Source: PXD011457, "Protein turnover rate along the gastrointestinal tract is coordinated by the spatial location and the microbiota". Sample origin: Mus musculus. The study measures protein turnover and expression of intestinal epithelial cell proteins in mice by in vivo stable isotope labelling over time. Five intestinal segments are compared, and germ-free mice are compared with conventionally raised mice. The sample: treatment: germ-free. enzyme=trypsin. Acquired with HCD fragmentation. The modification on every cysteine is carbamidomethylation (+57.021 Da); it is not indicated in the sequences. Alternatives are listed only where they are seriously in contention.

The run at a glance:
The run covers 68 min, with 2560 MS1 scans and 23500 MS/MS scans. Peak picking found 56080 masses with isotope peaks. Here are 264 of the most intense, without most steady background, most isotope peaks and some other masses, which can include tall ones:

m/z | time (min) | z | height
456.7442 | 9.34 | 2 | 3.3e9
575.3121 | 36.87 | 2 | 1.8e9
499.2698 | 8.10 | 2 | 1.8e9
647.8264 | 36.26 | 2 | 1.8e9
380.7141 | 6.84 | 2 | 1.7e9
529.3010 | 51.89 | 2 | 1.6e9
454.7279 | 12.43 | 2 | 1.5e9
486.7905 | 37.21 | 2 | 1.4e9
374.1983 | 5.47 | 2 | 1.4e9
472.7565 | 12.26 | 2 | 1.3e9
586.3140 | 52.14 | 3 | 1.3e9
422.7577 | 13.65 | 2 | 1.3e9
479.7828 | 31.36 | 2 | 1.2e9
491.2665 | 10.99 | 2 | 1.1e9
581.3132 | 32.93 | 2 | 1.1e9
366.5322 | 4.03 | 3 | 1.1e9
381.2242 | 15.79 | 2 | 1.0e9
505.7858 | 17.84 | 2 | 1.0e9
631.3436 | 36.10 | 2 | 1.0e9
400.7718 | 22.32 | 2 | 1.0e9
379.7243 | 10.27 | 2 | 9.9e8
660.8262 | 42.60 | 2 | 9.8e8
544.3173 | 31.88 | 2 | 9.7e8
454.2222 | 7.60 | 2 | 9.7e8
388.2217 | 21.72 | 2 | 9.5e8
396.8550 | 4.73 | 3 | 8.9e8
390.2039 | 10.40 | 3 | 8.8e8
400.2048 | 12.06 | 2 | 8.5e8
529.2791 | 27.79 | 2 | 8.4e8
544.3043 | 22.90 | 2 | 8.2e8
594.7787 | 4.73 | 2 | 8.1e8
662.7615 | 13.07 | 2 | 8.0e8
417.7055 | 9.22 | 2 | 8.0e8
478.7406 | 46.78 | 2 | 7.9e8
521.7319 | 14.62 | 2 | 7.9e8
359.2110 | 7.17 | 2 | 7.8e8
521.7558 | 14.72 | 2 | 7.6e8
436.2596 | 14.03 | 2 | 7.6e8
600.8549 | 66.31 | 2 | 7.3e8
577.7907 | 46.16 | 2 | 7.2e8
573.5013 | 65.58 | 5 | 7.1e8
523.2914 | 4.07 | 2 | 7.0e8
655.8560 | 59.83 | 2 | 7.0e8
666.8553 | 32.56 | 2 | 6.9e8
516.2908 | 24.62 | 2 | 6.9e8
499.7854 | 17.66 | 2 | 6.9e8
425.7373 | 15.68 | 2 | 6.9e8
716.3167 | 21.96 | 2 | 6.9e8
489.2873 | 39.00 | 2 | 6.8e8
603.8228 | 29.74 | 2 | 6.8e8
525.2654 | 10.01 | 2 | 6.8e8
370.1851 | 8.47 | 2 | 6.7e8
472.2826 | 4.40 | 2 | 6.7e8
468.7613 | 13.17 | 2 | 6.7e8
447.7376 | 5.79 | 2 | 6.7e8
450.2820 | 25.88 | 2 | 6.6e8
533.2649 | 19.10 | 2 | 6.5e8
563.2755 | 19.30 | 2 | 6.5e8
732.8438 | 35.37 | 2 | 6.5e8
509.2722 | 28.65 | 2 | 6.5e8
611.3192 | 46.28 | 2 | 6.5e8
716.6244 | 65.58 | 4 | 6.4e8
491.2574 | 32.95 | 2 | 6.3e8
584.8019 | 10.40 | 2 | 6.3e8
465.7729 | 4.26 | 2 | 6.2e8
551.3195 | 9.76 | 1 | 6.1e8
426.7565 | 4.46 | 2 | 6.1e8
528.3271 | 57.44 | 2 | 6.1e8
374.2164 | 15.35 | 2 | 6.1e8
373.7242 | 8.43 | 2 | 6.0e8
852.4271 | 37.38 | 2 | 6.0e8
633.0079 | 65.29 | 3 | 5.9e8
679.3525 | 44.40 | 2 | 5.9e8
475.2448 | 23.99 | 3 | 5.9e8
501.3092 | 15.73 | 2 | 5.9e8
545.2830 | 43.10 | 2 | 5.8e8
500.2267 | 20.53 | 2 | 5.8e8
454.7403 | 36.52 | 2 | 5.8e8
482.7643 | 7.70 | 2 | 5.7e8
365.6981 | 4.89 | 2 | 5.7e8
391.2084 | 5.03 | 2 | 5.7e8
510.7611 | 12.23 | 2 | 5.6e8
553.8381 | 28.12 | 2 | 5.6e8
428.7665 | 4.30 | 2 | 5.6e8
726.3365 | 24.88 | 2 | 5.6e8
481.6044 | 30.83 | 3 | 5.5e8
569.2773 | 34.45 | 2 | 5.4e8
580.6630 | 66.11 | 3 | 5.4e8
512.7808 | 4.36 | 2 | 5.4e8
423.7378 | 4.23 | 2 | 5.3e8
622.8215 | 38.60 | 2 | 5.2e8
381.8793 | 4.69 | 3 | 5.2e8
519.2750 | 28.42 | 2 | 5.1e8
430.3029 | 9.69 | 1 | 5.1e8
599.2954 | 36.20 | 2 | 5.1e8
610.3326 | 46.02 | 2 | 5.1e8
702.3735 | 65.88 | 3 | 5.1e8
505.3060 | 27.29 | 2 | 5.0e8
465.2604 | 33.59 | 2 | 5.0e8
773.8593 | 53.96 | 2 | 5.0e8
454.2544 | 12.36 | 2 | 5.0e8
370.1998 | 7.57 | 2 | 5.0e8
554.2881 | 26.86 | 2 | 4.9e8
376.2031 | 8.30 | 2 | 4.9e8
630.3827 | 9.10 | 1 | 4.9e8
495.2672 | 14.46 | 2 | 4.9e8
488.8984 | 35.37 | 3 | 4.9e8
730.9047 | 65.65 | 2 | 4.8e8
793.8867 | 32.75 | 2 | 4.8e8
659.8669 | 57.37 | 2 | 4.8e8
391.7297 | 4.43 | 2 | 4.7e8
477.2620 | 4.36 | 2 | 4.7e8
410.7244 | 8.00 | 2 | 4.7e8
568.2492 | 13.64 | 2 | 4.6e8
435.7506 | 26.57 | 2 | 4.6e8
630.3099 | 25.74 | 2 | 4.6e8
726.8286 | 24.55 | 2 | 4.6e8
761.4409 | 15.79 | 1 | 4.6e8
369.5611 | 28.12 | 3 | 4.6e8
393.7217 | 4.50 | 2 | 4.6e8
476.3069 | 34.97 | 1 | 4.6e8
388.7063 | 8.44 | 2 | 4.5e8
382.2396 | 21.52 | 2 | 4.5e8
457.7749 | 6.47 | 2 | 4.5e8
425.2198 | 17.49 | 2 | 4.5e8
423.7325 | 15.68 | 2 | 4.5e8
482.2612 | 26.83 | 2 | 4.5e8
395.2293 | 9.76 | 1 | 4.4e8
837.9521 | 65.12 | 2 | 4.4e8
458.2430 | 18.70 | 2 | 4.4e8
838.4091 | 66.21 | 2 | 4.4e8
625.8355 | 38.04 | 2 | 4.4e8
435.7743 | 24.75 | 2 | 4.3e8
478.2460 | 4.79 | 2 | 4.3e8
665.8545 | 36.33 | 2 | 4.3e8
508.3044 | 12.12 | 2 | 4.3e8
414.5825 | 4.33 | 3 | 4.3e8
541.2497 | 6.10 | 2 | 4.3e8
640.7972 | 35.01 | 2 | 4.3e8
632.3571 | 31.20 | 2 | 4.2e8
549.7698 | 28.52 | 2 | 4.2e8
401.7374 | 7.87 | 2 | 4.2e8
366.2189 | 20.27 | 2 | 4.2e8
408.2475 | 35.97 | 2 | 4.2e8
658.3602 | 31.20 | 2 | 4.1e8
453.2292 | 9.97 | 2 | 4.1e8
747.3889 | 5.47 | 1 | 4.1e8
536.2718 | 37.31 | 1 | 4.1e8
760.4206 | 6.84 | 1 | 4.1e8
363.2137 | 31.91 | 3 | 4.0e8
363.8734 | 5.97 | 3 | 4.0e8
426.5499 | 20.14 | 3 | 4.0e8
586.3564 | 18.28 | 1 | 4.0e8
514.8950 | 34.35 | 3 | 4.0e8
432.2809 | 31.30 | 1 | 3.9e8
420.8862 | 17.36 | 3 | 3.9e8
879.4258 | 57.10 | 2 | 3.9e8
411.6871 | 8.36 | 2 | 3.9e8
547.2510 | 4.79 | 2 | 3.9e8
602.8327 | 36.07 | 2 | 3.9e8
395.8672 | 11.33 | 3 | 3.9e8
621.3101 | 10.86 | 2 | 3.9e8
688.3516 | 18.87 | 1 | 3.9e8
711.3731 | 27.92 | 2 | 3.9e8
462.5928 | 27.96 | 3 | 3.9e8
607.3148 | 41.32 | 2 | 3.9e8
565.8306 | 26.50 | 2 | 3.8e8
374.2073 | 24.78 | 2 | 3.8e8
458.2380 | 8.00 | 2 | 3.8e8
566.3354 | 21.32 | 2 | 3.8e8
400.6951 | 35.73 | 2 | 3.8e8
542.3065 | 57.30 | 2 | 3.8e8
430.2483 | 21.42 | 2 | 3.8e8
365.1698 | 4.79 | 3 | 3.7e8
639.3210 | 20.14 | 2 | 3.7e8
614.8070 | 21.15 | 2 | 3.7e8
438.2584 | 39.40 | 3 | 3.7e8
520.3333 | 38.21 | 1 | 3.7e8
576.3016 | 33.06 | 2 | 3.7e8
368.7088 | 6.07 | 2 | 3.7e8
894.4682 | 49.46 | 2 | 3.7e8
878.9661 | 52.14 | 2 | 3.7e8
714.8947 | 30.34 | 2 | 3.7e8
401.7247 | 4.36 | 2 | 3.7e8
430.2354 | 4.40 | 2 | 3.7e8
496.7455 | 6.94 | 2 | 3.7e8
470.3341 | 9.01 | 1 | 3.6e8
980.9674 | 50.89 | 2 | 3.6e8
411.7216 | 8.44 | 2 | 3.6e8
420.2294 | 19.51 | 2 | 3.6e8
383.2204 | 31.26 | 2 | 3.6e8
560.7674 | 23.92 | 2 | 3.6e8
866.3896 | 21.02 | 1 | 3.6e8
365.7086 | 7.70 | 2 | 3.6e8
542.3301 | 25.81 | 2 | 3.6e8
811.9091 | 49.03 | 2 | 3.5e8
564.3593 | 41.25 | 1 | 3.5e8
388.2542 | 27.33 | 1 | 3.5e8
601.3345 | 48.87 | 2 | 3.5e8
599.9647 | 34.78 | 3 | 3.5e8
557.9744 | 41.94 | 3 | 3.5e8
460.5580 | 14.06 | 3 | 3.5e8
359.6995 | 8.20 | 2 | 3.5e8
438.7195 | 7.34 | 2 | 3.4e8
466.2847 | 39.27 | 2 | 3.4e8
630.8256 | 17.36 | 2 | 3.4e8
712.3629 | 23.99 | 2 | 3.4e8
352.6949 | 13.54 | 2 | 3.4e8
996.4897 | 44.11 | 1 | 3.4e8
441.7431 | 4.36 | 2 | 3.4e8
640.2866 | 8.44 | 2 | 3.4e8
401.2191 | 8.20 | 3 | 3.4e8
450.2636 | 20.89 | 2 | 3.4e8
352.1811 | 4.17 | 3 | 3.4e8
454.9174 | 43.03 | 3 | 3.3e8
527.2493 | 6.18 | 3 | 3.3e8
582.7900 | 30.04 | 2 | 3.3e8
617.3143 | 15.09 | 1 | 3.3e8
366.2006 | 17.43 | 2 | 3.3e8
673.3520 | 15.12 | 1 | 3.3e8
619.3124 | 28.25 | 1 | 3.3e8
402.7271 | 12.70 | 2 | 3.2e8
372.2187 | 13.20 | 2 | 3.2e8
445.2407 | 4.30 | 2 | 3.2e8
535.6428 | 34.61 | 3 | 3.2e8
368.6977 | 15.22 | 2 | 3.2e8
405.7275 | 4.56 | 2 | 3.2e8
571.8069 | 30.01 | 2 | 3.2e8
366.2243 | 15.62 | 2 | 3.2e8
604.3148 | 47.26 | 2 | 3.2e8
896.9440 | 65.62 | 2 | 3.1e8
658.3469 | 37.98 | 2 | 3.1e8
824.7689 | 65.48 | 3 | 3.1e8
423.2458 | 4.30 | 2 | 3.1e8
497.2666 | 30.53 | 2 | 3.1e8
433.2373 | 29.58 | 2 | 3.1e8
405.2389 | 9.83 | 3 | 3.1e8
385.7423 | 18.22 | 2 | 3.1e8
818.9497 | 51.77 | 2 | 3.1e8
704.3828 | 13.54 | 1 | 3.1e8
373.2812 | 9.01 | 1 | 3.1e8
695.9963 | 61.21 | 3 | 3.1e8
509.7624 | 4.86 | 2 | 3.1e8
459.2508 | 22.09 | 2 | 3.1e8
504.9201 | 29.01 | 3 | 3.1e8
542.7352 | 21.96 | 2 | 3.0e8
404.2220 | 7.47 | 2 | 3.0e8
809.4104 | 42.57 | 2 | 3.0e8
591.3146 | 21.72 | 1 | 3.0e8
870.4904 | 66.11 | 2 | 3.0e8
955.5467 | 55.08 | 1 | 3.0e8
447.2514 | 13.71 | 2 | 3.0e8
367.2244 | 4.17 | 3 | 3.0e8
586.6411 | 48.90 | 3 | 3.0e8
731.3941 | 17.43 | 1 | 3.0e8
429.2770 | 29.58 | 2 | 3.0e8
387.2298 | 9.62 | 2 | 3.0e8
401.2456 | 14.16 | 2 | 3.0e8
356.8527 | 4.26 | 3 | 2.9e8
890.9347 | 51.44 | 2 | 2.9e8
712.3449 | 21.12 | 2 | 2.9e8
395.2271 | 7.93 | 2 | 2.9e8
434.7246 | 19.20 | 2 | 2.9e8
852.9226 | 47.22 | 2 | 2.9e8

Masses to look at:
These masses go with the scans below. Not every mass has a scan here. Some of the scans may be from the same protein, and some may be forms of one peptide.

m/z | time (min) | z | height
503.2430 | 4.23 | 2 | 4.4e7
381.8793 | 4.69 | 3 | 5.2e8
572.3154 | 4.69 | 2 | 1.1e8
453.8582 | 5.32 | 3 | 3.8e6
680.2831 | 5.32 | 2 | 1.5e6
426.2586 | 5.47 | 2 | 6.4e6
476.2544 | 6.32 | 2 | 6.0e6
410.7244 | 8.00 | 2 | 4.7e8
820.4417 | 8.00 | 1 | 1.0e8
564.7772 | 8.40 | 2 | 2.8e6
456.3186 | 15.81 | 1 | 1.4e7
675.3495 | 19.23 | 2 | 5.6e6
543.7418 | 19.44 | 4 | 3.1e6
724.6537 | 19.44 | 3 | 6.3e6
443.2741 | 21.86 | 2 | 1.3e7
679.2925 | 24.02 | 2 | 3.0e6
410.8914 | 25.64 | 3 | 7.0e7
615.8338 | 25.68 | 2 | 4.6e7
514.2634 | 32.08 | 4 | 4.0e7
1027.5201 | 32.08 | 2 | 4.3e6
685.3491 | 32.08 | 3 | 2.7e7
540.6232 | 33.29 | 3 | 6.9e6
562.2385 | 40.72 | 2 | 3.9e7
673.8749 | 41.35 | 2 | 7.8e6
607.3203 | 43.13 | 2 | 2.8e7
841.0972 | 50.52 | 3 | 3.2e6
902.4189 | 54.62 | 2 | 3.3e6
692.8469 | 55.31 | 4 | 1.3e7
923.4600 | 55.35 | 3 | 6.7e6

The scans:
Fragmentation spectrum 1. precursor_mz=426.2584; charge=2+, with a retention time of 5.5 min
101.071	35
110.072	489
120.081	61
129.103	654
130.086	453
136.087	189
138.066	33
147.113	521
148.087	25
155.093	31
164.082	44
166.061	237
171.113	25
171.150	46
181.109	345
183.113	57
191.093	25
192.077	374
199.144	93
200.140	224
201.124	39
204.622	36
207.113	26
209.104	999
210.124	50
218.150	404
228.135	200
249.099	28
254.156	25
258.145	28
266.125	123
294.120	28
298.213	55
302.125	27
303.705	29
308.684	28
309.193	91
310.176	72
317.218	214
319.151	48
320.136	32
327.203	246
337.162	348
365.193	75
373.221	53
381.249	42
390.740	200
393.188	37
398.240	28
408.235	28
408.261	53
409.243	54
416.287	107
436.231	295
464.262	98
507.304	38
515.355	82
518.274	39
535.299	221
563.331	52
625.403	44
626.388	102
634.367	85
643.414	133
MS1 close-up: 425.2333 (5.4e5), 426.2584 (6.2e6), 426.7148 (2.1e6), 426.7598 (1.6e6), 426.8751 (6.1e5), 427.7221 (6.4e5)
Fragment annotation: {"b2": 209.104, "y1-H2O": 129.103, "y1": 147.113, "imm H": 110.072, "y1-NH3": 130.086, "y2": 218.150, "b3": 337.162, "a2": 181.109, "b4": 436.231, "int(QVV)": 327.203, "y2-H2O": 200.140, "b5": 535.299, "y3": 317.218, "int(QV)": 228.135, "y7^2+": 390.740, "y6": 643.414, "int(HQ)": 266.125, "y4": 416.287, "y6-NH3": 626.388, "int(HQVV)": 464.262, "int(VV)": 199.144, "b6": 634.367, "y5": 515.355, "int(HQV)": 365.193, "int(VVV)": 298.213, "b3-H2O": 319.151, "int(VV-CO)": 171.150, "b5-NH3": 518.274, "y2-NH3": 201.124, "a5": 507.304, "imm Q": 101.071, "b3-NH3": 320.136, "b6-H2O^2+": 308.684, "a4": 408.235, "b2-H2O": 191.093, "int(VA)": 171.113}
Top candidate: AHQVVVAK
Probability: 99%

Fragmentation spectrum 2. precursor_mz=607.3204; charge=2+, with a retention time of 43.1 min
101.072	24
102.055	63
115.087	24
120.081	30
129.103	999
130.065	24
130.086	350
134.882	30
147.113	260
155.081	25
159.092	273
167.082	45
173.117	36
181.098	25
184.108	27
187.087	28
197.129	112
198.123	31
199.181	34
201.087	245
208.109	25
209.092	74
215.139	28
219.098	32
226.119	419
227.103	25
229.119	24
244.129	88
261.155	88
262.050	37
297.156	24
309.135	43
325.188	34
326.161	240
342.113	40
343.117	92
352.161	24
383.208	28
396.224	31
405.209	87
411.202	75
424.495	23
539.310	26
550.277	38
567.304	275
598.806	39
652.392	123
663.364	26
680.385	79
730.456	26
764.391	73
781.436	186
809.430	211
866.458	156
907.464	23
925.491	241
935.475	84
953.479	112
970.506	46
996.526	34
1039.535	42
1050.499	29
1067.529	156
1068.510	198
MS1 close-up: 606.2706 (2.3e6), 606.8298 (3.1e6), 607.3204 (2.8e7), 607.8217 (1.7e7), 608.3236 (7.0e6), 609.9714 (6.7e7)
Fragment annotation: {"y1-H2O": 129.103, "y1-NH3": 130.086, "b4": 567.304, "imm W": 159.092, "y1": 147.113, "a8": 925.491, "b6": 809.430, "a6": 781.436, "b7": 866.458, "b9": 1067.529, "a5": 652.392, "a2": 197.129, "b8": 953.479, "y2-NH3": 244.129, "y2": 261.155, "y4": 405.209, "b8-H2O": 935.475, "b5": 680.385, "b3": 411.202, "imm E": 102.055, "a9": 1039.535, "p-NH3^2+": 598.806, "b4-NH3": 550.277, "b9-NH3": 1050.499, "a3": 383.208, "a4": 539.310, "b5-NH3": 663.364, "imm Q": 101.072}
Top candidate: (pyro)-QIWRIEGSNK
Probability: 99%

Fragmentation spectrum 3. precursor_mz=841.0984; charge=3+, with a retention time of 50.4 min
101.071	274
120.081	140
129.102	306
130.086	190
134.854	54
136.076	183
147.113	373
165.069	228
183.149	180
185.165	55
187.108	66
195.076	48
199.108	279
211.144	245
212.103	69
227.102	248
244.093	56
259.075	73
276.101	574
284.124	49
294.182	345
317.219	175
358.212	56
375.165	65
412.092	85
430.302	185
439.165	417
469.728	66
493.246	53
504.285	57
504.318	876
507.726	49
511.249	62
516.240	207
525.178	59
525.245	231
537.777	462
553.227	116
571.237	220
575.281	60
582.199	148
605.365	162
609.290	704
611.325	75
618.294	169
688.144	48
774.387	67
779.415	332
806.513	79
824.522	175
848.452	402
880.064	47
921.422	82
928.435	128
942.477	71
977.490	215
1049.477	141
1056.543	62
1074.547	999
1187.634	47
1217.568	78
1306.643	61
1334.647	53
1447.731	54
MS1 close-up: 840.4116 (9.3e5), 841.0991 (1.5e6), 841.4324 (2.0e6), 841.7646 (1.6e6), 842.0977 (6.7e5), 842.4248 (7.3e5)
Fragment annotation: {"y10": 1074.547, "y4": 504.318, "b10-H2O^2+": 609.290, "b2": 276.101, "y10^2+": 537.777, "b3": 439.165, "y8": 848.452, "y1": 147.113, "y2": 294.182, "y1-H2O": 129.102, "int(TP)": 199.108, "imm Q": 101.071, "int(PE)": 227.102, "int(LP)": 211.144, "b8^2+": 525.245, "int(PEGGET)": 571.237, "y9": 977.490, "b8-H2O^2+": 516.240, "y1-NH3": 130.086, "imm Y": 136.076, "int(LP-CO)": 183.149, "b10^2+": 618.294, "y5": 605.365, "b8": 1049.477, "imm F": 120.081, "b7": 921.422, "b10-H2O": 1217.568, "int(PRQTQ)": 611.325, "b2-NH3": 259.075, "b2-CH4SO": 212.103, "int(VS)": 187.108, "b3-CH4SO": 375.165, "y10-H2O": 1056.543, "int(PLF)": 358.212, "int(EGG)": 244.093, "b12": 1447.731, "b11": 1334.647, "int(PEG)": 284.124, "y11": 1187.634}
Top candidate: M(ox)QYPRQTQVSVLPEGGETPLFK
Probability: 99%

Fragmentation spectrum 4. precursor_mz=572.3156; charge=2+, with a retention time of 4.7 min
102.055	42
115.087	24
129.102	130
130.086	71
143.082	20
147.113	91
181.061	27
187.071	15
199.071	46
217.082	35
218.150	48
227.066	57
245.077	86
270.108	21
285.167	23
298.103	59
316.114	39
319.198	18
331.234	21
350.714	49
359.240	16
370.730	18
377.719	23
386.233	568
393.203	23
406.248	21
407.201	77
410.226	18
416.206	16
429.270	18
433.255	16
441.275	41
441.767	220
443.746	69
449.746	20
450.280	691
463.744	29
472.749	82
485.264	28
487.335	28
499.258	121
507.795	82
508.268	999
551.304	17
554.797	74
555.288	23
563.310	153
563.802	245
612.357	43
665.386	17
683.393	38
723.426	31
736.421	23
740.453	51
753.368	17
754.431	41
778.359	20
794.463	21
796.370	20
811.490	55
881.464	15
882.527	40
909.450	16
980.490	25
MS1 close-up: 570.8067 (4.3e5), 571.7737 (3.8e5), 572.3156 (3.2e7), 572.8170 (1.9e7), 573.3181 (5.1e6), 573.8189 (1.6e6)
Fragment annotation: {"y8^2+": 450.280, "p-NH3^2+": 563.802, "y8-NH3^2+": 441.767, "p-H2O^2+": 563.310, "y1-H2O": 129.102, "b9^2+": 499.258, "y1": 147.113, "b2": 245.077, "y9^2+": 507.795, "b7^2+": 407.201, "y1-NH3": 130.086, "b3-H2O": 298.103, "b2-H2O": 227.066, "y7-NH3": 811.490, "y6-NH3": 740.453, "y2": 218.150, "a1": 102.055, "y8-NH3": 882.527, "b3": 316.114, "a2": 217.082, "b8^2+": 463.744, "y4": 487.335, "b9-NH3": 980.490, "int(AA-CO)": 115.087, "y7-NH3^2+": 406.248, "y3": 331.234, "b7-NH3": 796.370, "int(AA)": 143.082, "y6-NH3^2+": 370.730, "b8-NH3": 909.450, "int(DA)": 187.071}
Top candidate: EDAANRRLAK
Probability: 99%

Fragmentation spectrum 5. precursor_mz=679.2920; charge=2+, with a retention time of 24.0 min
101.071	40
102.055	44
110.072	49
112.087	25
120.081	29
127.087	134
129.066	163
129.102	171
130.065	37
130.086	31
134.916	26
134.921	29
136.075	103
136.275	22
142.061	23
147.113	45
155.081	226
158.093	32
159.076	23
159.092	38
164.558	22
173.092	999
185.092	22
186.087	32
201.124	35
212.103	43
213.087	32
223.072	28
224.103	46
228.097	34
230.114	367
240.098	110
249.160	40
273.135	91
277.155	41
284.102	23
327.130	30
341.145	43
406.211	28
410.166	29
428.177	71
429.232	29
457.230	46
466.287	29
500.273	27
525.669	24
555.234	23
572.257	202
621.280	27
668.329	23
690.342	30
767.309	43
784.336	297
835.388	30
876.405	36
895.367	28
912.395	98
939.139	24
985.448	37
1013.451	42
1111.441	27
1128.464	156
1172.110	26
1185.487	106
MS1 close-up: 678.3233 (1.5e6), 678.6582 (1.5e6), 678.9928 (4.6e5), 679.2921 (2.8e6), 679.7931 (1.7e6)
Fragment annotation: {"y2": 173.092, "y3": 230.114, "b6": 784.336, "y2-H2O": 155.081, "b4": 572.257, "b9": 1128.464, "b10": 1185.487, "b7": 912.395, "a2": 273.135, "y5-H2O": 428.177, "b3": 457.230, "y3-H2O": 212.103, "int(PDQ)": 341.145, "b6-NH3": 767.309, "b8": 1013.451, "imm Q": 101.071, "imm W": 159.092, "a8": 985.448, "int(DP)": 213.087, "y4-H2O": 327.130, "a3": 429.232, "b7-NH3": 895.367, "b9-NH3": 1111.441, "imm R-NH3": 112.087, "b2-NH3": 284.102, "b4-NH3": 555.234, "int(DP-CO)": 185.092}
Top candidate: NWRDPDQTDGPG
Probability: 99%

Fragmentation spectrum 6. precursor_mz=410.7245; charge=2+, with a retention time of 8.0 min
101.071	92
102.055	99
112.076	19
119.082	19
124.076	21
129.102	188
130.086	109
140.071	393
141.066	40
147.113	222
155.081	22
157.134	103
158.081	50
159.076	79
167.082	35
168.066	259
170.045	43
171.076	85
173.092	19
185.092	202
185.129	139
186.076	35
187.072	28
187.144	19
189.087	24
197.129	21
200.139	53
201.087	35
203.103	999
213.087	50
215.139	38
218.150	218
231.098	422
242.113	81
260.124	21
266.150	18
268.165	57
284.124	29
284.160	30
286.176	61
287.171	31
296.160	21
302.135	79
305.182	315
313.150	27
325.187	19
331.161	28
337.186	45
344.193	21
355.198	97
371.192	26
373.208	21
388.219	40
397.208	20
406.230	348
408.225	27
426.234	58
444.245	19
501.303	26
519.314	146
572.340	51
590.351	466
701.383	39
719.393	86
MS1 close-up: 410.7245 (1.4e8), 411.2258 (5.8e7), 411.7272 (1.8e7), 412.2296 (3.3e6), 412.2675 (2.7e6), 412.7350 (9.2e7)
Fragment annotation: {"a2": 203.103, "y6": 590.351, "b2": 231.098, "y4": 406.230, "y3": 305.182, "y1": 147.113, "y2": 218.150, "y1-H2O": 129.102, "y5": 519.314, "int(AL)": 185.129, "y1-NH3": 130.086, "int(AL-CO)": 157.134, "imm E": 102.055, "y7": 719.393, "int(TS-H2O)": 171.076, "int(TSA-H2O)": 242.113, "int(SA)": 159.076, "b3": 302.135, "int(ALT)": 286.176, "int(ALT-H2O)": 268.165, "y2-H2O": 200.139, "y6-H2O": 572.340, "b2-H2O": 213.087, "int(SA-H2O)": 141.066, "y4-H2O": 388.219, "y7-H2O": 701.383, "int(LT)": 215.139, "int(EA)": 201.087, "y3-H2O": 287.171, "b3-H2O": 284.124, "y5-H2O": 501.303, "int(TS)": 189.087, "int(LT-H2O)": 197.129, "int(ALTS)": 373.208, "int(TSA)": 260.124, "b4-H2O": 397.208, "int(LT-CO)": 187.144, "int(EA-CO)": 173.092}
Top candidate: TEALTSAK
Probability: 99%

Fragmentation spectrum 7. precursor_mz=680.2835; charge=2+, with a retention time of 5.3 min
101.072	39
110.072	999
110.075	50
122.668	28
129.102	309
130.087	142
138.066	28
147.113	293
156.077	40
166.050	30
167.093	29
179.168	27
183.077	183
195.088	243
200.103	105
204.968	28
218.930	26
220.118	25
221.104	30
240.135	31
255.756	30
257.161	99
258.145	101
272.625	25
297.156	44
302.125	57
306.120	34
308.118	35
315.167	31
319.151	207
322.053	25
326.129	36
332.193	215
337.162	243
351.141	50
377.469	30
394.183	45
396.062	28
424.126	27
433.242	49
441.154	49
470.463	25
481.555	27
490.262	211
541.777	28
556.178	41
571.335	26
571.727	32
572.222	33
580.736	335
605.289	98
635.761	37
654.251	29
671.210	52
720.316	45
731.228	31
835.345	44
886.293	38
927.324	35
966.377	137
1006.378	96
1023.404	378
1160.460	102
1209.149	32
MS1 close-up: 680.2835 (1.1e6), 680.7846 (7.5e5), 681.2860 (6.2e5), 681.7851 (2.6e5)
Fragment annotation: {"imm H": 110.072, "y10": 1023.404, "y11^2+": 580.736, "y1-H2O": 129.102, "y1": 147.113, "int(HG)": 195.088, "b3": 337.162, "y3": 332.193, "y5": 490.262, "b3-H2O": 319.151, "b2-NH3": 183.077, "y1-NH3": 130.087, "y9": 966.377, "b2": 200.103, "y11": 1160.460, "y2-NH3": 258.145, "y2-H2O": 257.161, "y6": 605.289, "y10-NH3": 1006.378, "int(HGMD)": 441.154, "y4": 433.242, "y7": 720.316, "b4": 394.183, "y8": 835.345, "imm Q": 101.072, "y12-H2O^2+": 635.761, "int(HGM)": 326.129, "b9": 927.324, "y11-NH3^2+": 572.222, "y11-H2O^2+": 571.727, "y3-NH3": 315.167, "int(HG-CO)": 167.093}
Top candidate: AQHGMDDDGTGQK
Probability: 99%

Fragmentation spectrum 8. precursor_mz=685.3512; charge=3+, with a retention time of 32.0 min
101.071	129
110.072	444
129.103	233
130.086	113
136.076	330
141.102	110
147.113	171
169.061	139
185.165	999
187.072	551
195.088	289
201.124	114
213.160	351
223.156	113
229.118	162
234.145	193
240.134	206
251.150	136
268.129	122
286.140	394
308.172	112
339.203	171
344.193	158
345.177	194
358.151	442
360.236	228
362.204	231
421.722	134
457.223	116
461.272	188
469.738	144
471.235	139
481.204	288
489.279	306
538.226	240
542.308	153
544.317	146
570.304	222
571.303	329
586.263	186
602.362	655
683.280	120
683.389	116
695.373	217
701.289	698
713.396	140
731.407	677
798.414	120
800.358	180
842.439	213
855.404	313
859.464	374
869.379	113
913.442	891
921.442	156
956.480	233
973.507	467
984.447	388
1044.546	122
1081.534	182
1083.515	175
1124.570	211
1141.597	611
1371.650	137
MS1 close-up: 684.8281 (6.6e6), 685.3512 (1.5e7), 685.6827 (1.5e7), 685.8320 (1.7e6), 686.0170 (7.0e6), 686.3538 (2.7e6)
Fragment annotation: {"a2": 185.165, "b8": 913.442, "y6": 731.407, "y5": 602.362, "y10": 1141.597, "y8": 973.507, "imm H": 110.072, "int(YGH)": 358.151, "y7": 859.464, "b2": 213.160, "imm Y": 136.076, "y10^2+": 571.303, "y4": 489.279, "int(GH)": 195.088, "int(HLDD)": 481.204, "y8-NH3": 956.480, "y1-H2O": 129.103, "y3": 360.236, "b5": 570.304, "y7-NH3": 842.439, "y10-NH3": 1124.570, "b10": 1081.534, "y1": 147.113, "int(LD)": 229.118, "y16^2+": 921.442, "a5": 542.308, "y6-H2O": 713.396, "int(YGHL)": 471.235, "y12": 1371.650, "int(HL)": 251.150, "y7-NH3^2+": 421.722, "imm Q": 101.071, "y9": 1044.546, "b7": 798.414, "b8^2+": 457.223, "b6": 683.389, "int(LD-CO)": 201.124, "int(HL-CO)": 223.156, "y1-NH3": 130.086, "int(GHL)": 308.172}
Top candidate: IVYGHLDDPANQEIERGK
Probability: 99%

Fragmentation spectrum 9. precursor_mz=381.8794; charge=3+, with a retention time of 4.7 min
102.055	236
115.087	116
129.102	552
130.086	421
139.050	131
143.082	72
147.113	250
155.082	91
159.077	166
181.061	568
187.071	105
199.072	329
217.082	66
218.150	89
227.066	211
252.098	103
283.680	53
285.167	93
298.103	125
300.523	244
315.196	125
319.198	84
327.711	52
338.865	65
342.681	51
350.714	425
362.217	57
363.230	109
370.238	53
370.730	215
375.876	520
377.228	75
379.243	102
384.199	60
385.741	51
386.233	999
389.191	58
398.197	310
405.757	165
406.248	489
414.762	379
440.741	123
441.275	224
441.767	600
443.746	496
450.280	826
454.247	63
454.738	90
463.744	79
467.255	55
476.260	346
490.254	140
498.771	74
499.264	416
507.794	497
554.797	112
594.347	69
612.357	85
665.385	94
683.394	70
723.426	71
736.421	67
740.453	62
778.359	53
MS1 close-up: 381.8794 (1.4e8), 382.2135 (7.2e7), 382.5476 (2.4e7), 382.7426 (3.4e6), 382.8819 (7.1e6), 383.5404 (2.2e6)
Same neutral mass as scan 4, at another charge and at about the same time. The peaks in common include that scan's b8^2+, b9^2+, y1, y2, y8^2+ and y9^2+.
Fragment annotation: {"y8^2+": 450.280, "y8-NH3^2+": 441.767, "y1-H2O": 129.102, "p-H2O^3+": 375.876, "y9^2+": 507.794, "y7-NH3^2+": 406.248, "y1-NH3": 130.086, "b9^2+": 499.264, "y7^2+": 414.762, "b7-H2O^2+": 398.197, "y1": 147.113, "y8^3+": 300.523, "a1": 102.055, "y6-NH3^2+": 370.730, "b2-H2O": 227.066, "int(DA-CO)": 159.077, "b9-H2O^2+": 490.254, "b3-H2O": 298.103, "int(AA-CO)": 115.087, "int(DA)": 187.071, "y6^2+": 379.243, "b8-H2O^2+": 454.738, "y2": 218.150, "b8^2+": 463.744, "int(AA)": 143.082, "a2": 217.082, "y9^3+": 338.865, "y6-NH3": 740.453}
Top candidate: EDAANRRLAK
Probability: 99%

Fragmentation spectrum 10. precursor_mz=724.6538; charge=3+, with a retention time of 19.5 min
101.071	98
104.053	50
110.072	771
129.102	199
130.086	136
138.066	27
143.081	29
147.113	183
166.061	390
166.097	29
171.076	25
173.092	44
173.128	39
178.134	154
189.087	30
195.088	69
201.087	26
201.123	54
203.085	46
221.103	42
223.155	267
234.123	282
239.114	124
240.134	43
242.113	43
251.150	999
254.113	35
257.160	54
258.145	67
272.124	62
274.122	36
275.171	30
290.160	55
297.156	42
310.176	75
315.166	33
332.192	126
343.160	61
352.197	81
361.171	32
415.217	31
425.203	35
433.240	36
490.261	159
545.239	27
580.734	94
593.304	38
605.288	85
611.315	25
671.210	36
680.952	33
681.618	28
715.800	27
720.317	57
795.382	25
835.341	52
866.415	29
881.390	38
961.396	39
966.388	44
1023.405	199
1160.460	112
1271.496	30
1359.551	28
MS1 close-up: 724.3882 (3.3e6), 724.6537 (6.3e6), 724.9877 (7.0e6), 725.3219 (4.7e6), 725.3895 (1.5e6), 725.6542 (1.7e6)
Relative to scan 7, this peptide measures about 812.39 Da heavier. Shared peaks include that scan's y5, y6, y7, y8, y9, y10, y11 and y11^2+.
Fragment annotation: {"b2": 251.150, "imm H": 110.072, "a2": 223.155, "y1-H2O": 129.102, "y10": 1023.405, "y1": 147.113, "y5": 490.261, "y1-NH3": 130.086, "y3": 332.192, "int(HT)": 239.114, "y11": 1160.460, "imm Q": 101.071, "y11^2+": 580.734, "y6": 605.288, "b3": 352.197, "int(HG)": 195.088, "y2-NH3": 258.145, "y7": 720.317, "y2-H2O": 257.160, "y8": 835.341, "imm M": 104.053, "int(AM)": 203.085, "int(TA)": 173.092, "y9": 966.388, "int(HT-H2O)": 221.103, "b6-H2O^2+": 297.156, "y19^2+": 961.396, "b6-H2O": 593.304, "y4": 433.240, "int(AMA)": 274.122, "y3-NH3": 315.166, "int(TSTA)": 361.171, "int(TS)": 189.087, "y12-NH3": 1271.496, "y2": 275.171, "b9-H2O": 866.415, "int(AA)": 143.081, "y13": 1359.551, "y14^2+": 715.800, "b6": 611.315, "b8-H2O": 795.382, "int(TS-H2O)": 171.076}
Top candidate: LHTSTAMAAQHGMDDDGTGQK
Probability: 99%

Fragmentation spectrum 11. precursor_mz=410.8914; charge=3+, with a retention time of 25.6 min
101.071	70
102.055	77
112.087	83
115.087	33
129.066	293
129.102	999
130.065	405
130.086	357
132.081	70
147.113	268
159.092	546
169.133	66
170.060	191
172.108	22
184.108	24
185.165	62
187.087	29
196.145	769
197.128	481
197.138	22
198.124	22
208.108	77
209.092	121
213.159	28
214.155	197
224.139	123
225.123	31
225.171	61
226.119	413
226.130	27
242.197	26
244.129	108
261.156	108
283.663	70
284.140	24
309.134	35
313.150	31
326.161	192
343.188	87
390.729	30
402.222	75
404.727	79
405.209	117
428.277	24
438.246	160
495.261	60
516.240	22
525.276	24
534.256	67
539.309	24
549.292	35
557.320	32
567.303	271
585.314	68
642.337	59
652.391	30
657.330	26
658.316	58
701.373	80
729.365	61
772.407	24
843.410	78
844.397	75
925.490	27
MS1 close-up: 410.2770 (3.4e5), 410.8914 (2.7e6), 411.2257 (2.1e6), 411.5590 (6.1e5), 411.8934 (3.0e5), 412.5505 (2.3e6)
Against scan 2, the neutral mass is about 17.03 Da heavier. The peaks in common include that scan's y1, y2 and y4.
Fragment annotation: {"y1-H2O": 129.102, "imm W": 159.092, "y1-NH3": 130.086, "b4-NH3": 567.303, "y1": 147.113, "a2": 214.155, "b2-H2O": 224.139, "y4": 405.209, "y2-NH3": 244.129, "y2": 261.156, "imm R-NH3": 112.087, "b6-H2O^2+": 404.727, "imm E": 102.055, "y7^2+": 402.222, "a1": 101.071, "b4-H2O^2+": 283.663, "int(WRIE)": 585.314, "y5": 534.256, "y8^2+": 495.261, "b2-NH3": 225.123, "y5-H2O": 516.240}
Top candidate: QIWRIEGSNK
Probability: 99%

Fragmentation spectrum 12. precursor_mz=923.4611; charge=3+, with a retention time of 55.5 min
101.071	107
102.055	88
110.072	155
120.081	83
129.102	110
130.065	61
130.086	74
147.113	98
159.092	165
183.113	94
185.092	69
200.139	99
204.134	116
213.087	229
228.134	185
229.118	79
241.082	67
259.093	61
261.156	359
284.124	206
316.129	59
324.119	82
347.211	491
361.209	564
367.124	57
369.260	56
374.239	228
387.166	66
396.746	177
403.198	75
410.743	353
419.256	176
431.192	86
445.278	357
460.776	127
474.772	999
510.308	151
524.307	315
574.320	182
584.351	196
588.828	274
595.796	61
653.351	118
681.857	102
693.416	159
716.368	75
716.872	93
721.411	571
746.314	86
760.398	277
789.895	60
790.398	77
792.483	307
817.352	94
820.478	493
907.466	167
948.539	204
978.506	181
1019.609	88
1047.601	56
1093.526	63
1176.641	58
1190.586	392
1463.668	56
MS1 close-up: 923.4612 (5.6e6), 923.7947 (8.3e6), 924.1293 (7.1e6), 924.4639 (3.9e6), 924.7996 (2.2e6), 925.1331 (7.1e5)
Fragment annotation: {"b8^2+": 474.772, "b6": 721.411, "b6^2+": 361.209, "b7": 820.478, "y11": 1190.586, "y3": 261.156, "y5": 445.278, "b7^2+": 410.743, "b9^2+": 524.307, "a7": 792.483, "y7": 760.398, "b10^2+": 588.828, "int(PD)": 213.087, "y4": 374.239, "int(PDA)": 284.124, "b8": 948.539, "b5": 584.351, "int(VQ)": 228.134, "y6": 574.320, "y9": 978.506, "y8": 907.466, "imm W": 159.092, "a6": 693.416, "imm H": 110.072, "b11^2+": 653.351, "y2": 204.134, "y1-H2O": 129.102, "imm Q": 101.071, "b12^2+": 681.857, "int(VQ-CO)": 200.139, "y1": 147.113, "b13-H2O^2+ 13C": 716.872, "a9": 1019.609, "imm E": 102.055, "int(PDAFWE)": 746.314, "int(PDAF)": 431.192, "imm F": 120.081, "int(VE)": 229.118, "b14^2+ 13C": 790.398, "b13-H2O^2+": 716.368, "y1-NH3": 130.086, "int(PD-CO)": 185.092, "int(EE-H2O)": 241.082, "int(WEA)": 387.166, "y10": 1093.526, "y11^2+": 595.796, "int(EE)": 259.093, "b14^2+": 789.895, "int(WE)": 316.129, "b10": 1176.641, "y14": 1463.668, "b3": 369.260, "b9": 1047.601}
Top candidate: VLRSQHVQVEEGSEPDAFWEALGGK
Probability: 99%

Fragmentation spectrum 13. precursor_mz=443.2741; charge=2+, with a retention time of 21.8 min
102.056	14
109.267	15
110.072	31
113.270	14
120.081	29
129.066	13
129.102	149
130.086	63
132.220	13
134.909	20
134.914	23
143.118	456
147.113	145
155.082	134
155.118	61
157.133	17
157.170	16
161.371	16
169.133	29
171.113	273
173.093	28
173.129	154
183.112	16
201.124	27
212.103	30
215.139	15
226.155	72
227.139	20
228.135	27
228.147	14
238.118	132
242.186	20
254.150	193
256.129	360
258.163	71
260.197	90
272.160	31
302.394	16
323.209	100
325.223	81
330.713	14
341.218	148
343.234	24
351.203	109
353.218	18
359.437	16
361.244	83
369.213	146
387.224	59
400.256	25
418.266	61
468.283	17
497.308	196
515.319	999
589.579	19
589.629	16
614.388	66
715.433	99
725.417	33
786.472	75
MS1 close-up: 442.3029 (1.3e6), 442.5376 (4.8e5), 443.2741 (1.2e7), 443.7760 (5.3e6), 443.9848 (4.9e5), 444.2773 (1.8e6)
Fragment annotation: {"y5": 515.319, "a2": 143.118, "int(PGT)": 256.129, "b2": 171.113, "y5-H2O": 497.308, "b3-H2O": 254.150, "y1-H2O": 129.102, "int(ATVP)": 369.213, "y1": 147.113, "int(PG)": 155.082, "int(PGT-H2O)": 238.118, "y7": 715.433, "y2": 260.197, "y3": 361.244, "y8": 786.472, "y5^2+": 258.163, "y6": 614.388, "y1-NH3": 130.086, "y4": 418.266, "b3": 272.160, "int(AT)": 173.093, "y4-NH3^2+": 201.124, "y4-H2O": 400.256, "y3-H2O": 343.234, "y2-H2O": 242.186, "b4-H2O": 353.218, "b5": 468.283, "int(TL)": 215.139}
Top candidate: VATVPGTLK
Probability: 99%

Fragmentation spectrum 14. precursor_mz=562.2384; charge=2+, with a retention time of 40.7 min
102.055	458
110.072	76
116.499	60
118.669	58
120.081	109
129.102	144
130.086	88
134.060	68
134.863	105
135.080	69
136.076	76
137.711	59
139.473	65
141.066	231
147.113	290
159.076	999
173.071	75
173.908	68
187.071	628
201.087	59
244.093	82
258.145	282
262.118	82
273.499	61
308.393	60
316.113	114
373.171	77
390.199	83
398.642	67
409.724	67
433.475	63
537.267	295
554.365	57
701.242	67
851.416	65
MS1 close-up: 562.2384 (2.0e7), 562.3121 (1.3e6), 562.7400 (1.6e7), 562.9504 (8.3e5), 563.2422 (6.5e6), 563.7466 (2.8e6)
Fragment annotation: no ion series assigned
Top candidate: not identified

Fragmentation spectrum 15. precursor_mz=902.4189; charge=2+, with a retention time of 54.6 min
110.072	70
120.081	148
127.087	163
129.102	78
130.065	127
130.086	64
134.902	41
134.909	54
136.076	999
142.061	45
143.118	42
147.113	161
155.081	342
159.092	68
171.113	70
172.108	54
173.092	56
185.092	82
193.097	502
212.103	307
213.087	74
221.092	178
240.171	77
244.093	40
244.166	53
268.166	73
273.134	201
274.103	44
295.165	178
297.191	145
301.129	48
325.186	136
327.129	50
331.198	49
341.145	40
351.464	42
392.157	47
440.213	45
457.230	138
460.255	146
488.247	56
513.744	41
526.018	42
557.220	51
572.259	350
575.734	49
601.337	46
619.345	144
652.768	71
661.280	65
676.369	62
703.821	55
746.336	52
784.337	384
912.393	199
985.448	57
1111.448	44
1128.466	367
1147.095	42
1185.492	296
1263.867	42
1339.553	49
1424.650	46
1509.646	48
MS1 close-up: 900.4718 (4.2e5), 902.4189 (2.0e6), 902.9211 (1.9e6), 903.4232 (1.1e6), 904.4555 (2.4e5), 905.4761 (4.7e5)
Relative to scan 5, the neutral mass is about 446.25 Da heavier. Shared peaks include scan 5's b3, b4, b6, b7, b9 and b10. Moved by the same mass: that scan's y2 to 619.345 (y6 here), y3 to 676.369 (y7 here).
Fragment annotation: {"imm Y": 136.076, "int(GY-CO)": 193.097, "b6": 784.337, "b9": 1128.466, "b4": 572.259, "int(GP)": 155.081, "int(GPG)": 212.103, "b10": 1185.492, "a2": 273.134, "b7": 912.393, "int(GY)": 221.092, "y2": 295.165, "int(GP-CO)": 127.087, "y6": 619.345, "b3": 457.230, "int(GPGL)": 325.186, "int(DP-CO)": 185.092, "int(DP)": 213.087, "int(PGL)": 268.166, "int(GL)": 171.113, "imm W": 159.092, "b12-H2O^2+": 661.280, "y7": 676.369, "int(PGLGY)": 488.247, "b14-H2O^2+": 746.336, "int(PDQTD)": 557.220, "int(DGPG)": 327.129, "b12": 1339.553, "b2": 301.129, "b9-NH3": 1111.448, "int(TDG)": 274.103, "int(GL-CO)": 143.118, "int(DQ)": 244.093, "int(PDQ)": 341.145}
Top candidate: NWRDPDQTDGPGLGYL
Probability: 99%

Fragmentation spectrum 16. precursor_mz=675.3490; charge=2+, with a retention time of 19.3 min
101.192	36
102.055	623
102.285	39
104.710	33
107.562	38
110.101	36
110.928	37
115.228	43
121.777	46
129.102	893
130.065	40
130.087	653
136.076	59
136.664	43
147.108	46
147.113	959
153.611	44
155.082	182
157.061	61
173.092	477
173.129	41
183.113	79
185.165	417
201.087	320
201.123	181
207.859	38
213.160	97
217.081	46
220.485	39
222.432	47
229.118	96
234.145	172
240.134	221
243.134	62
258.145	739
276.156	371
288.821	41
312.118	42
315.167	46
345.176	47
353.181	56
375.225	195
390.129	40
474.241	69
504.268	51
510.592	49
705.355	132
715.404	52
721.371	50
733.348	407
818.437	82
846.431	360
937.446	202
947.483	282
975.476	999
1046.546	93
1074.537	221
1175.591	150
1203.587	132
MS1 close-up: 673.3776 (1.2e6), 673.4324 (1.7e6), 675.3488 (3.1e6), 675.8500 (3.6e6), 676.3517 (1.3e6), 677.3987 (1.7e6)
Fragment annotation: {"b9": 975.476, "y1": 147.113, "y1-H2O": 129.102, "y2-H2O": 258.145, "y1-NH3": 130.087, "imm E": 102.055, "int(VL-CO)": 185.165, "b7": 733.348, "y2": 276.156, "b8": 846.431, "a9": 947.483, "b10": 1074.537, "y3": 375.225, "int(EV-CO)": 201.123, "a11": 1175.591, "b11": 1203.587, "a7": 705.355, "int(VL)": 213.160, "int(EV)": 229.118, "a10": 1046.546, "a8": 818.437, "int(LE)": 243.134, "y4": 504.268}
Top candidate: TSDRSSVLEVEK
Probability: 90%

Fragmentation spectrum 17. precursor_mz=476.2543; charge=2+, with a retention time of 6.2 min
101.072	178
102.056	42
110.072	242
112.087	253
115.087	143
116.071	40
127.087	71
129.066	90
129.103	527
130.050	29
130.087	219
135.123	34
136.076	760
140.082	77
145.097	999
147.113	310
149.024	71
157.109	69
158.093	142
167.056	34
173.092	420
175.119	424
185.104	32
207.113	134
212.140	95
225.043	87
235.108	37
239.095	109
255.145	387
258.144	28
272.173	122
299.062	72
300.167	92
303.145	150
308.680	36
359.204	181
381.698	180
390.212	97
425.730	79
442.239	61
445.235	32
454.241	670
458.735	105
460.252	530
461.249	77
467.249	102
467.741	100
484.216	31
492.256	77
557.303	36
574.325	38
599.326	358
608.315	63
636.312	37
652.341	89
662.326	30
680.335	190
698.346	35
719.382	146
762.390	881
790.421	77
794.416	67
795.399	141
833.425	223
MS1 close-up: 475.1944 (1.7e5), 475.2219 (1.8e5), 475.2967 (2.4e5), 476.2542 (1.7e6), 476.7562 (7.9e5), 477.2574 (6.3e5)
Fragment annotation: {"a2": 145.097, "y6-NH3": 762.390, "imm Y": 136.076, "y4": 460.252, "y1": 175.119, "b2": 173.092, "y2-NH3": 255.145, "y5-NH3": 599.326, "imm R-NH3": 112.087, "y7-NH3": 833.425, "b6": 680.335, "y3": 359.204, "y6-NH3^2+": 381.698, "y1-NH3": 158.093, "int(AY-CO)": 207.113, "y2": 272.173, "p-H2O^2+": 467.249, "p-NH3^2+": 467.741, "y6^2+": 390.212, "y5-NH3^2+": 300.167, "a6": 652.341, "y7^2+": 425.730, "b4": 492.256, "y1-H2O": 157.109, "y4-H2O": 442.239, "int(AY)": 235.108, "y5^2+": 308.680, "b6-H2O": 662.326}
Top candidate: TAYRTSPR
Probability: 99%

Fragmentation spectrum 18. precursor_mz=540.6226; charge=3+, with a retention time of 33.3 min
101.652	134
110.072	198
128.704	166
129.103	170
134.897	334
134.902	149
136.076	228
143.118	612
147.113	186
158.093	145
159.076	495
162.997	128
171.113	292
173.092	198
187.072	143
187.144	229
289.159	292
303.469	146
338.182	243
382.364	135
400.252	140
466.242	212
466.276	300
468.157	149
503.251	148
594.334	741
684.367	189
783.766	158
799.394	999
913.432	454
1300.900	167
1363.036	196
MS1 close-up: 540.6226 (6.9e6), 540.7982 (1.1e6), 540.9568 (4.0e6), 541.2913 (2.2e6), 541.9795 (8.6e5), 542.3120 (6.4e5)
Fragment annotation: {"b7": 799.394, "y4": 594.334, "int(AV-CO)": 143.118, "a2": 159.076, "b8": 913.432, "y3": 466.276, "int(AV)": 171.113, "y4-NH3^2+": 289.159, "imm Y": 136.076, "b6": 684.367, "y1": 147.113, "y1-H2O": 129.103, "b2": 187.072}
Top candidate: DAVRELDNLQYRK
Probability: 99%

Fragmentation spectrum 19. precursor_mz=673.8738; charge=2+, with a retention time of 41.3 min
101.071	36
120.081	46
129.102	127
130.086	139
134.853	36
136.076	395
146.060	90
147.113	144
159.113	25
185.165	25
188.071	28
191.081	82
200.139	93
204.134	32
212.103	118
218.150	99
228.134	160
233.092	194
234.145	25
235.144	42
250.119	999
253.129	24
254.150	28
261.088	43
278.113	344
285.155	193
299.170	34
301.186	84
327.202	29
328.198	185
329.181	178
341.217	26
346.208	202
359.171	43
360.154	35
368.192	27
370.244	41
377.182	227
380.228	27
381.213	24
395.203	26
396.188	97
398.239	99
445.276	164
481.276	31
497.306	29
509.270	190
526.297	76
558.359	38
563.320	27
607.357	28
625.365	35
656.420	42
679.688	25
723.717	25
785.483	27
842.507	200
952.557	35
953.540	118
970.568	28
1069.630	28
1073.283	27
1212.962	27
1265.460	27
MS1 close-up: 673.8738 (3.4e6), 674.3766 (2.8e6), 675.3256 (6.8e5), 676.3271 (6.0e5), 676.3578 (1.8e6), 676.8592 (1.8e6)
Fragment annotation: {"a2": 250.119, "imm Y": 136.076, "b2": 278.113, "b3": 377.182, "y3": 346.208, "y8": 842.507, "int(VQG)": 285.155, "y3-H2O": 328.198, "y3-NH3": 329.181, "y4": 445.276, "int(VQ)": 228.134, "y1": 147.113, "y1-NH3": 130.086, "y1-H2O": 129.102, "y9-NH3": 953.540, "y2": 218.150, "int(VQGI)": 398.239, "y2-H2O": 200.139, "b2-NH3": 261.088, "b3-H2O": 359.171, "y5": 558.359, "imm Q": 101.071, "b3-NH3": 360.154, "int(QGI)": 299.170, "int(NLV)": 327.202, "y10": 1069.630, "y9": 970.568, "y7": 785.483, "int(INL)": 341.217}
Top candidate: NYVQGINLVQAK
Probability: 99%

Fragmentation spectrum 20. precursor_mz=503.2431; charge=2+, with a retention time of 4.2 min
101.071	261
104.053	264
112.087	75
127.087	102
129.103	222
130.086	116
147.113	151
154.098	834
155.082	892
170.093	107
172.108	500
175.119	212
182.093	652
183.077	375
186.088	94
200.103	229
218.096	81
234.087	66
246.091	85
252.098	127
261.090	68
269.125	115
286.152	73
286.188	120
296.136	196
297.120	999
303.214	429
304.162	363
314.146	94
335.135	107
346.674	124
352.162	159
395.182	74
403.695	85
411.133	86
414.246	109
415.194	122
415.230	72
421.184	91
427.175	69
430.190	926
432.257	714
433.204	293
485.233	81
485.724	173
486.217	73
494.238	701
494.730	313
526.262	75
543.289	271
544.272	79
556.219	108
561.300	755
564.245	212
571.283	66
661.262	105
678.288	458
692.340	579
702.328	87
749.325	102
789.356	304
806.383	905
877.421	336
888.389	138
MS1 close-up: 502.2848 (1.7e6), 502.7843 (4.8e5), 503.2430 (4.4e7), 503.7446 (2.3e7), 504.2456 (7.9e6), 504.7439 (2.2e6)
Fragment annotation: {"b3-NH3": 297.120, "b7^2+": 430.190, "y6": 806.383, "y4": 561.300, "y3": 432.257, "p-H2O^2+": 494.238, "b2-H2O": 182.093, "y5": 692.340, "a2": 172.108, "y2": 303.214, "b2-NH3": 183.077, "y7": 877.421, "p-NH3^2+": 494.730, "y6-NH3": 789.356, "y4-H2O": 543.289, "imm M": 104.053, "a1": 101.071, "b2": 200.103, "y1-H2O": 129.103, "b3-H2O": 296.136, "y1": 147.113, "y5^2+": 346.674, "int(EER)": 415.194, "y2-NH3": 286.188, "y1-NH3": 130.086, "y3-H2O": 414.246, "b5-H2O": 556.219, "b3": 314.146, "int(AN)": 186.088, "b7-H2O^2+": 421.184, "y6^2+": 403.695, "int(NM)": 246.091, "int(NM-CO)": 218.096, "y4-NH3": 544.272, "imm R-NH3": 112.087, "y6-NH3^2+": 395.182, "a3": 286.152, "y3-NH3": 415.230, "b4-H2O": 427.175, "int(ME)": 261.090}
Top candidate: QANMEERK
Probability: 99%

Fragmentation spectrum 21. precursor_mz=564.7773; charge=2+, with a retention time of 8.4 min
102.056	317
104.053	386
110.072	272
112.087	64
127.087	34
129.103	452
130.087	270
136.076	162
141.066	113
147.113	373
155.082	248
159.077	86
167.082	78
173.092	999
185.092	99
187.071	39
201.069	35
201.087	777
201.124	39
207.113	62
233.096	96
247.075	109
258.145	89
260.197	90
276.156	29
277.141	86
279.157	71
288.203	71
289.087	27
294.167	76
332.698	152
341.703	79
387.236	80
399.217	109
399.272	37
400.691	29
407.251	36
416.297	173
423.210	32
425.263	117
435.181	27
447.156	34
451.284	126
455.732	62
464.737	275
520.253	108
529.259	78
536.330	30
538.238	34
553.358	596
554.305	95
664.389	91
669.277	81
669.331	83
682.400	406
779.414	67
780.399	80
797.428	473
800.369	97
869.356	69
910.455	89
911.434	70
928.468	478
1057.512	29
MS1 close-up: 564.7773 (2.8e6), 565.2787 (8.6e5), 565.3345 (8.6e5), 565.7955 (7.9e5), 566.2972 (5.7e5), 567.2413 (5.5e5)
Fragment annotation: {"a2": 173.092, "b2": 201.087, "y4": 553.358, "y7": 928.468, "y6": 797.428, "y1-H2O": 129.103, "y5": 682.400, "imm M": 104.053, "y1": 147.113, "imm E": 102.056, "y7^2+": 464.737, "imm H": 110.072, "y1-NH3": 130.087, "y3": 416.297, "y5-H2O^2+": 332.698, "y6^2+": 399.217, "int(MD)": 247.075, "y8-H2O^2+": 520.253, "y5-H2O": 664.389, "y2": 260.197, "y7-H2O": 910.455, "y6-NH3": 780.399, "y5^2+": 341.703, "y8^2+": 529.259, "int(HR)": 294.167, "y7-NH3": 911.434, "b7": 869.356, "y6-H2O": 779.414, "imm R-NH3": 112.087, "y7-H2O^2+": 455.732, "y3-NH3": 399.272, "int(HRL)": 407.251, "b4": 447.156, "int(DEHR)": 538.238, "int(EHR)": 423.210, "y4-NH3": 536.330, "y8": 1057.512, "b7^2+": 435.181}
Top candidate: AEMDEHRLK
Probability: 99%

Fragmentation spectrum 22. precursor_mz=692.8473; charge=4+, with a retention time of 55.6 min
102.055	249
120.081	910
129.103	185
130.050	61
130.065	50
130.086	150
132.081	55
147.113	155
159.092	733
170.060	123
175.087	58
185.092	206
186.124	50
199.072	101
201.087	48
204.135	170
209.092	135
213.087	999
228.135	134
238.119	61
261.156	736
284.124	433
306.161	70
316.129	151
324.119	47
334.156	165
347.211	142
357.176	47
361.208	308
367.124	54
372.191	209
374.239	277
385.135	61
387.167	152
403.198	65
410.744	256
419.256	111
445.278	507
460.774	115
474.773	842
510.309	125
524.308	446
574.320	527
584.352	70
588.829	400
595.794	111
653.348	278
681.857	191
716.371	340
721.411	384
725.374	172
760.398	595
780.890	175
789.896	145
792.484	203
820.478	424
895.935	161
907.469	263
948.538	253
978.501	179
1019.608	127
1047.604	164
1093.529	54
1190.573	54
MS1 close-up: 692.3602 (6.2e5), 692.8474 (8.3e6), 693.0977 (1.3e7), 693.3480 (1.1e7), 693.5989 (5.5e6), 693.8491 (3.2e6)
Same neutral mass as scan 12, at another charge and at about the same time. The peaks in common include that scan's y5, y6, y7, y8, y9, y10, y11 and y11^2+.
Fragment annotation: {"int(PD)": 213.087, "imm F": 120.081, "b8^2+": 474.773, "y3": 261.156, "imm W": 159.092, "y7": 760.398, "y6": 574.320, "y5": 445.278, "b9^2+": 524.308, "int(PDA)": 284.124, "b7": 820.478, "b10^2+": 588.829, "b6": 721.411, "b13-H2O^2+": 716.371, "b6^2+": 361.208, "b11^2+": 653.348, "y4": 374.239, "y8": 907.469, "b7^2+": 410.744, "b8": 948.538, "imm E": 102.055, "y7-NH3^2+": 372.191, "int(PD-CO)": 185.092, "a7": 792.484, "b12^2+": 681.857, "y1-H2O": 129.103, "y9": 978.501, "b14-H2O^2+": 780.890, "b13^2+": 725.374, "y2": 204.135, "int(FW)": 334.156, "b9": 1047.604, "b16^2+": 895.935, "y1": 147.113, "int(WEA)": 387.167, "int(WE)": 316.129, "y1-NH3": 130.086, "b14^2+": 789.896, "int(VQ)": 228.135, "a9": 1019.608, "y11^2+": 595.794, "int(FW-CO)": 306.161, "b5": 584.352, "y11": 1190.573, "y10": 1093.529, "y2-H2O": 186.124, "int(EA)": 201.087, "int(QVE)": 357.176}
Top candidate: VLRSQHVQVEEGSEPDAFWEALGGK
Probability: 99%

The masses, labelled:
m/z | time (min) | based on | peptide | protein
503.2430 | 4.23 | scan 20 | QANMEERK | Gsn
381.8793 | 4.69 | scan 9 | EDAANRRLAK | Gsn
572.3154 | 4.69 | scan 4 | EDAANRRLAK | Gsn
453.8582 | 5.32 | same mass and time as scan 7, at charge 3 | AQHGMDDDGTGQK | Gsn
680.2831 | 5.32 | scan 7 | AQHGMDDDGTGQK | Gsn
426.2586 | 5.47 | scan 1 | AHQVVVAK | Wdr1
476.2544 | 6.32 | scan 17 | TAYRTSPR | Gsn
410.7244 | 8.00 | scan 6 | TEALTSAK | Gsn
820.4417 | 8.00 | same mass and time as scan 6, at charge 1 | TEALTSAK | Gsn
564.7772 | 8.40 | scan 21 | AEMDEHRLK | Taok3
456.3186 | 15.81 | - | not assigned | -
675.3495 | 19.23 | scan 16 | TSDRSSVLEVEK | Ppp1r12b
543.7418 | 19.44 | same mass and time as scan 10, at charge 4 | LHTSTAMAAQHGMDDDGTGQK | Gsn
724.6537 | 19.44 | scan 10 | LHTSTAMAAQHGMDDDGTGQK | Gsn
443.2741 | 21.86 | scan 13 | VATVPGTLK | Rpl7
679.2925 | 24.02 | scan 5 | NWRDPDQTDGPG | Gsn
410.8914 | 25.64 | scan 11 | QIWRIEGSNK | Gsn
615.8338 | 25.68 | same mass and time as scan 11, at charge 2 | QIWRIEGSNK | Gsn
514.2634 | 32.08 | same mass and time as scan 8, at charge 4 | IVYGHLDDPANQEIERGK | Aco2
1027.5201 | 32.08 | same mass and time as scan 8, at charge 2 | IVYGHLDDPANQEIERGK | Aco2
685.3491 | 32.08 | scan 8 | IVYGHLDDPANQEIERGK | Aco2
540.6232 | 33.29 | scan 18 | DAVRELDNLQYRK | Taok3 (or a close relative)
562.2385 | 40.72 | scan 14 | not assigned | -
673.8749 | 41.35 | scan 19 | NYVQGINLVQAK | Mrpl12
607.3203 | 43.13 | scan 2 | (pyro)-QIWRIEGSNK | Gsn
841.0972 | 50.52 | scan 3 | M(ox)QYPRQTQVSVLPEGGETPLFK | Gsn
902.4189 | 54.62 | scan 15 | NWRDPDQTDGPGLGYL | Gsn
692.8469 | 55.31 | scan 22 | VLRSQHVQVEEGSEPDAFWEALGGK | Gsn
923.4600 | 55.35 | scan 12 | VLRSQHVQVEEGSEPDAFWEALGGK | Gsn

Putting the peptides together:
- Scans 2, 3, 4, 5, 6, 7, 9, 10, 11, 12, 15, 17, 20 and 22: 11 peptides of Gelsolin (Gsn, P13020). These scans cover residues 288-297, 347-354, 367-388, 393-408, 425-455, 622-654 and 719-726 of its 780 residues.
- Scans 18 and 21: 2 peptides of Serine/threonine-protein kinase TAO3 (Taok3, Q8BYC6). These scans cover residues 295-307 and 484-492 of its 898 residues. 1 of the peptides could also come from a close relative.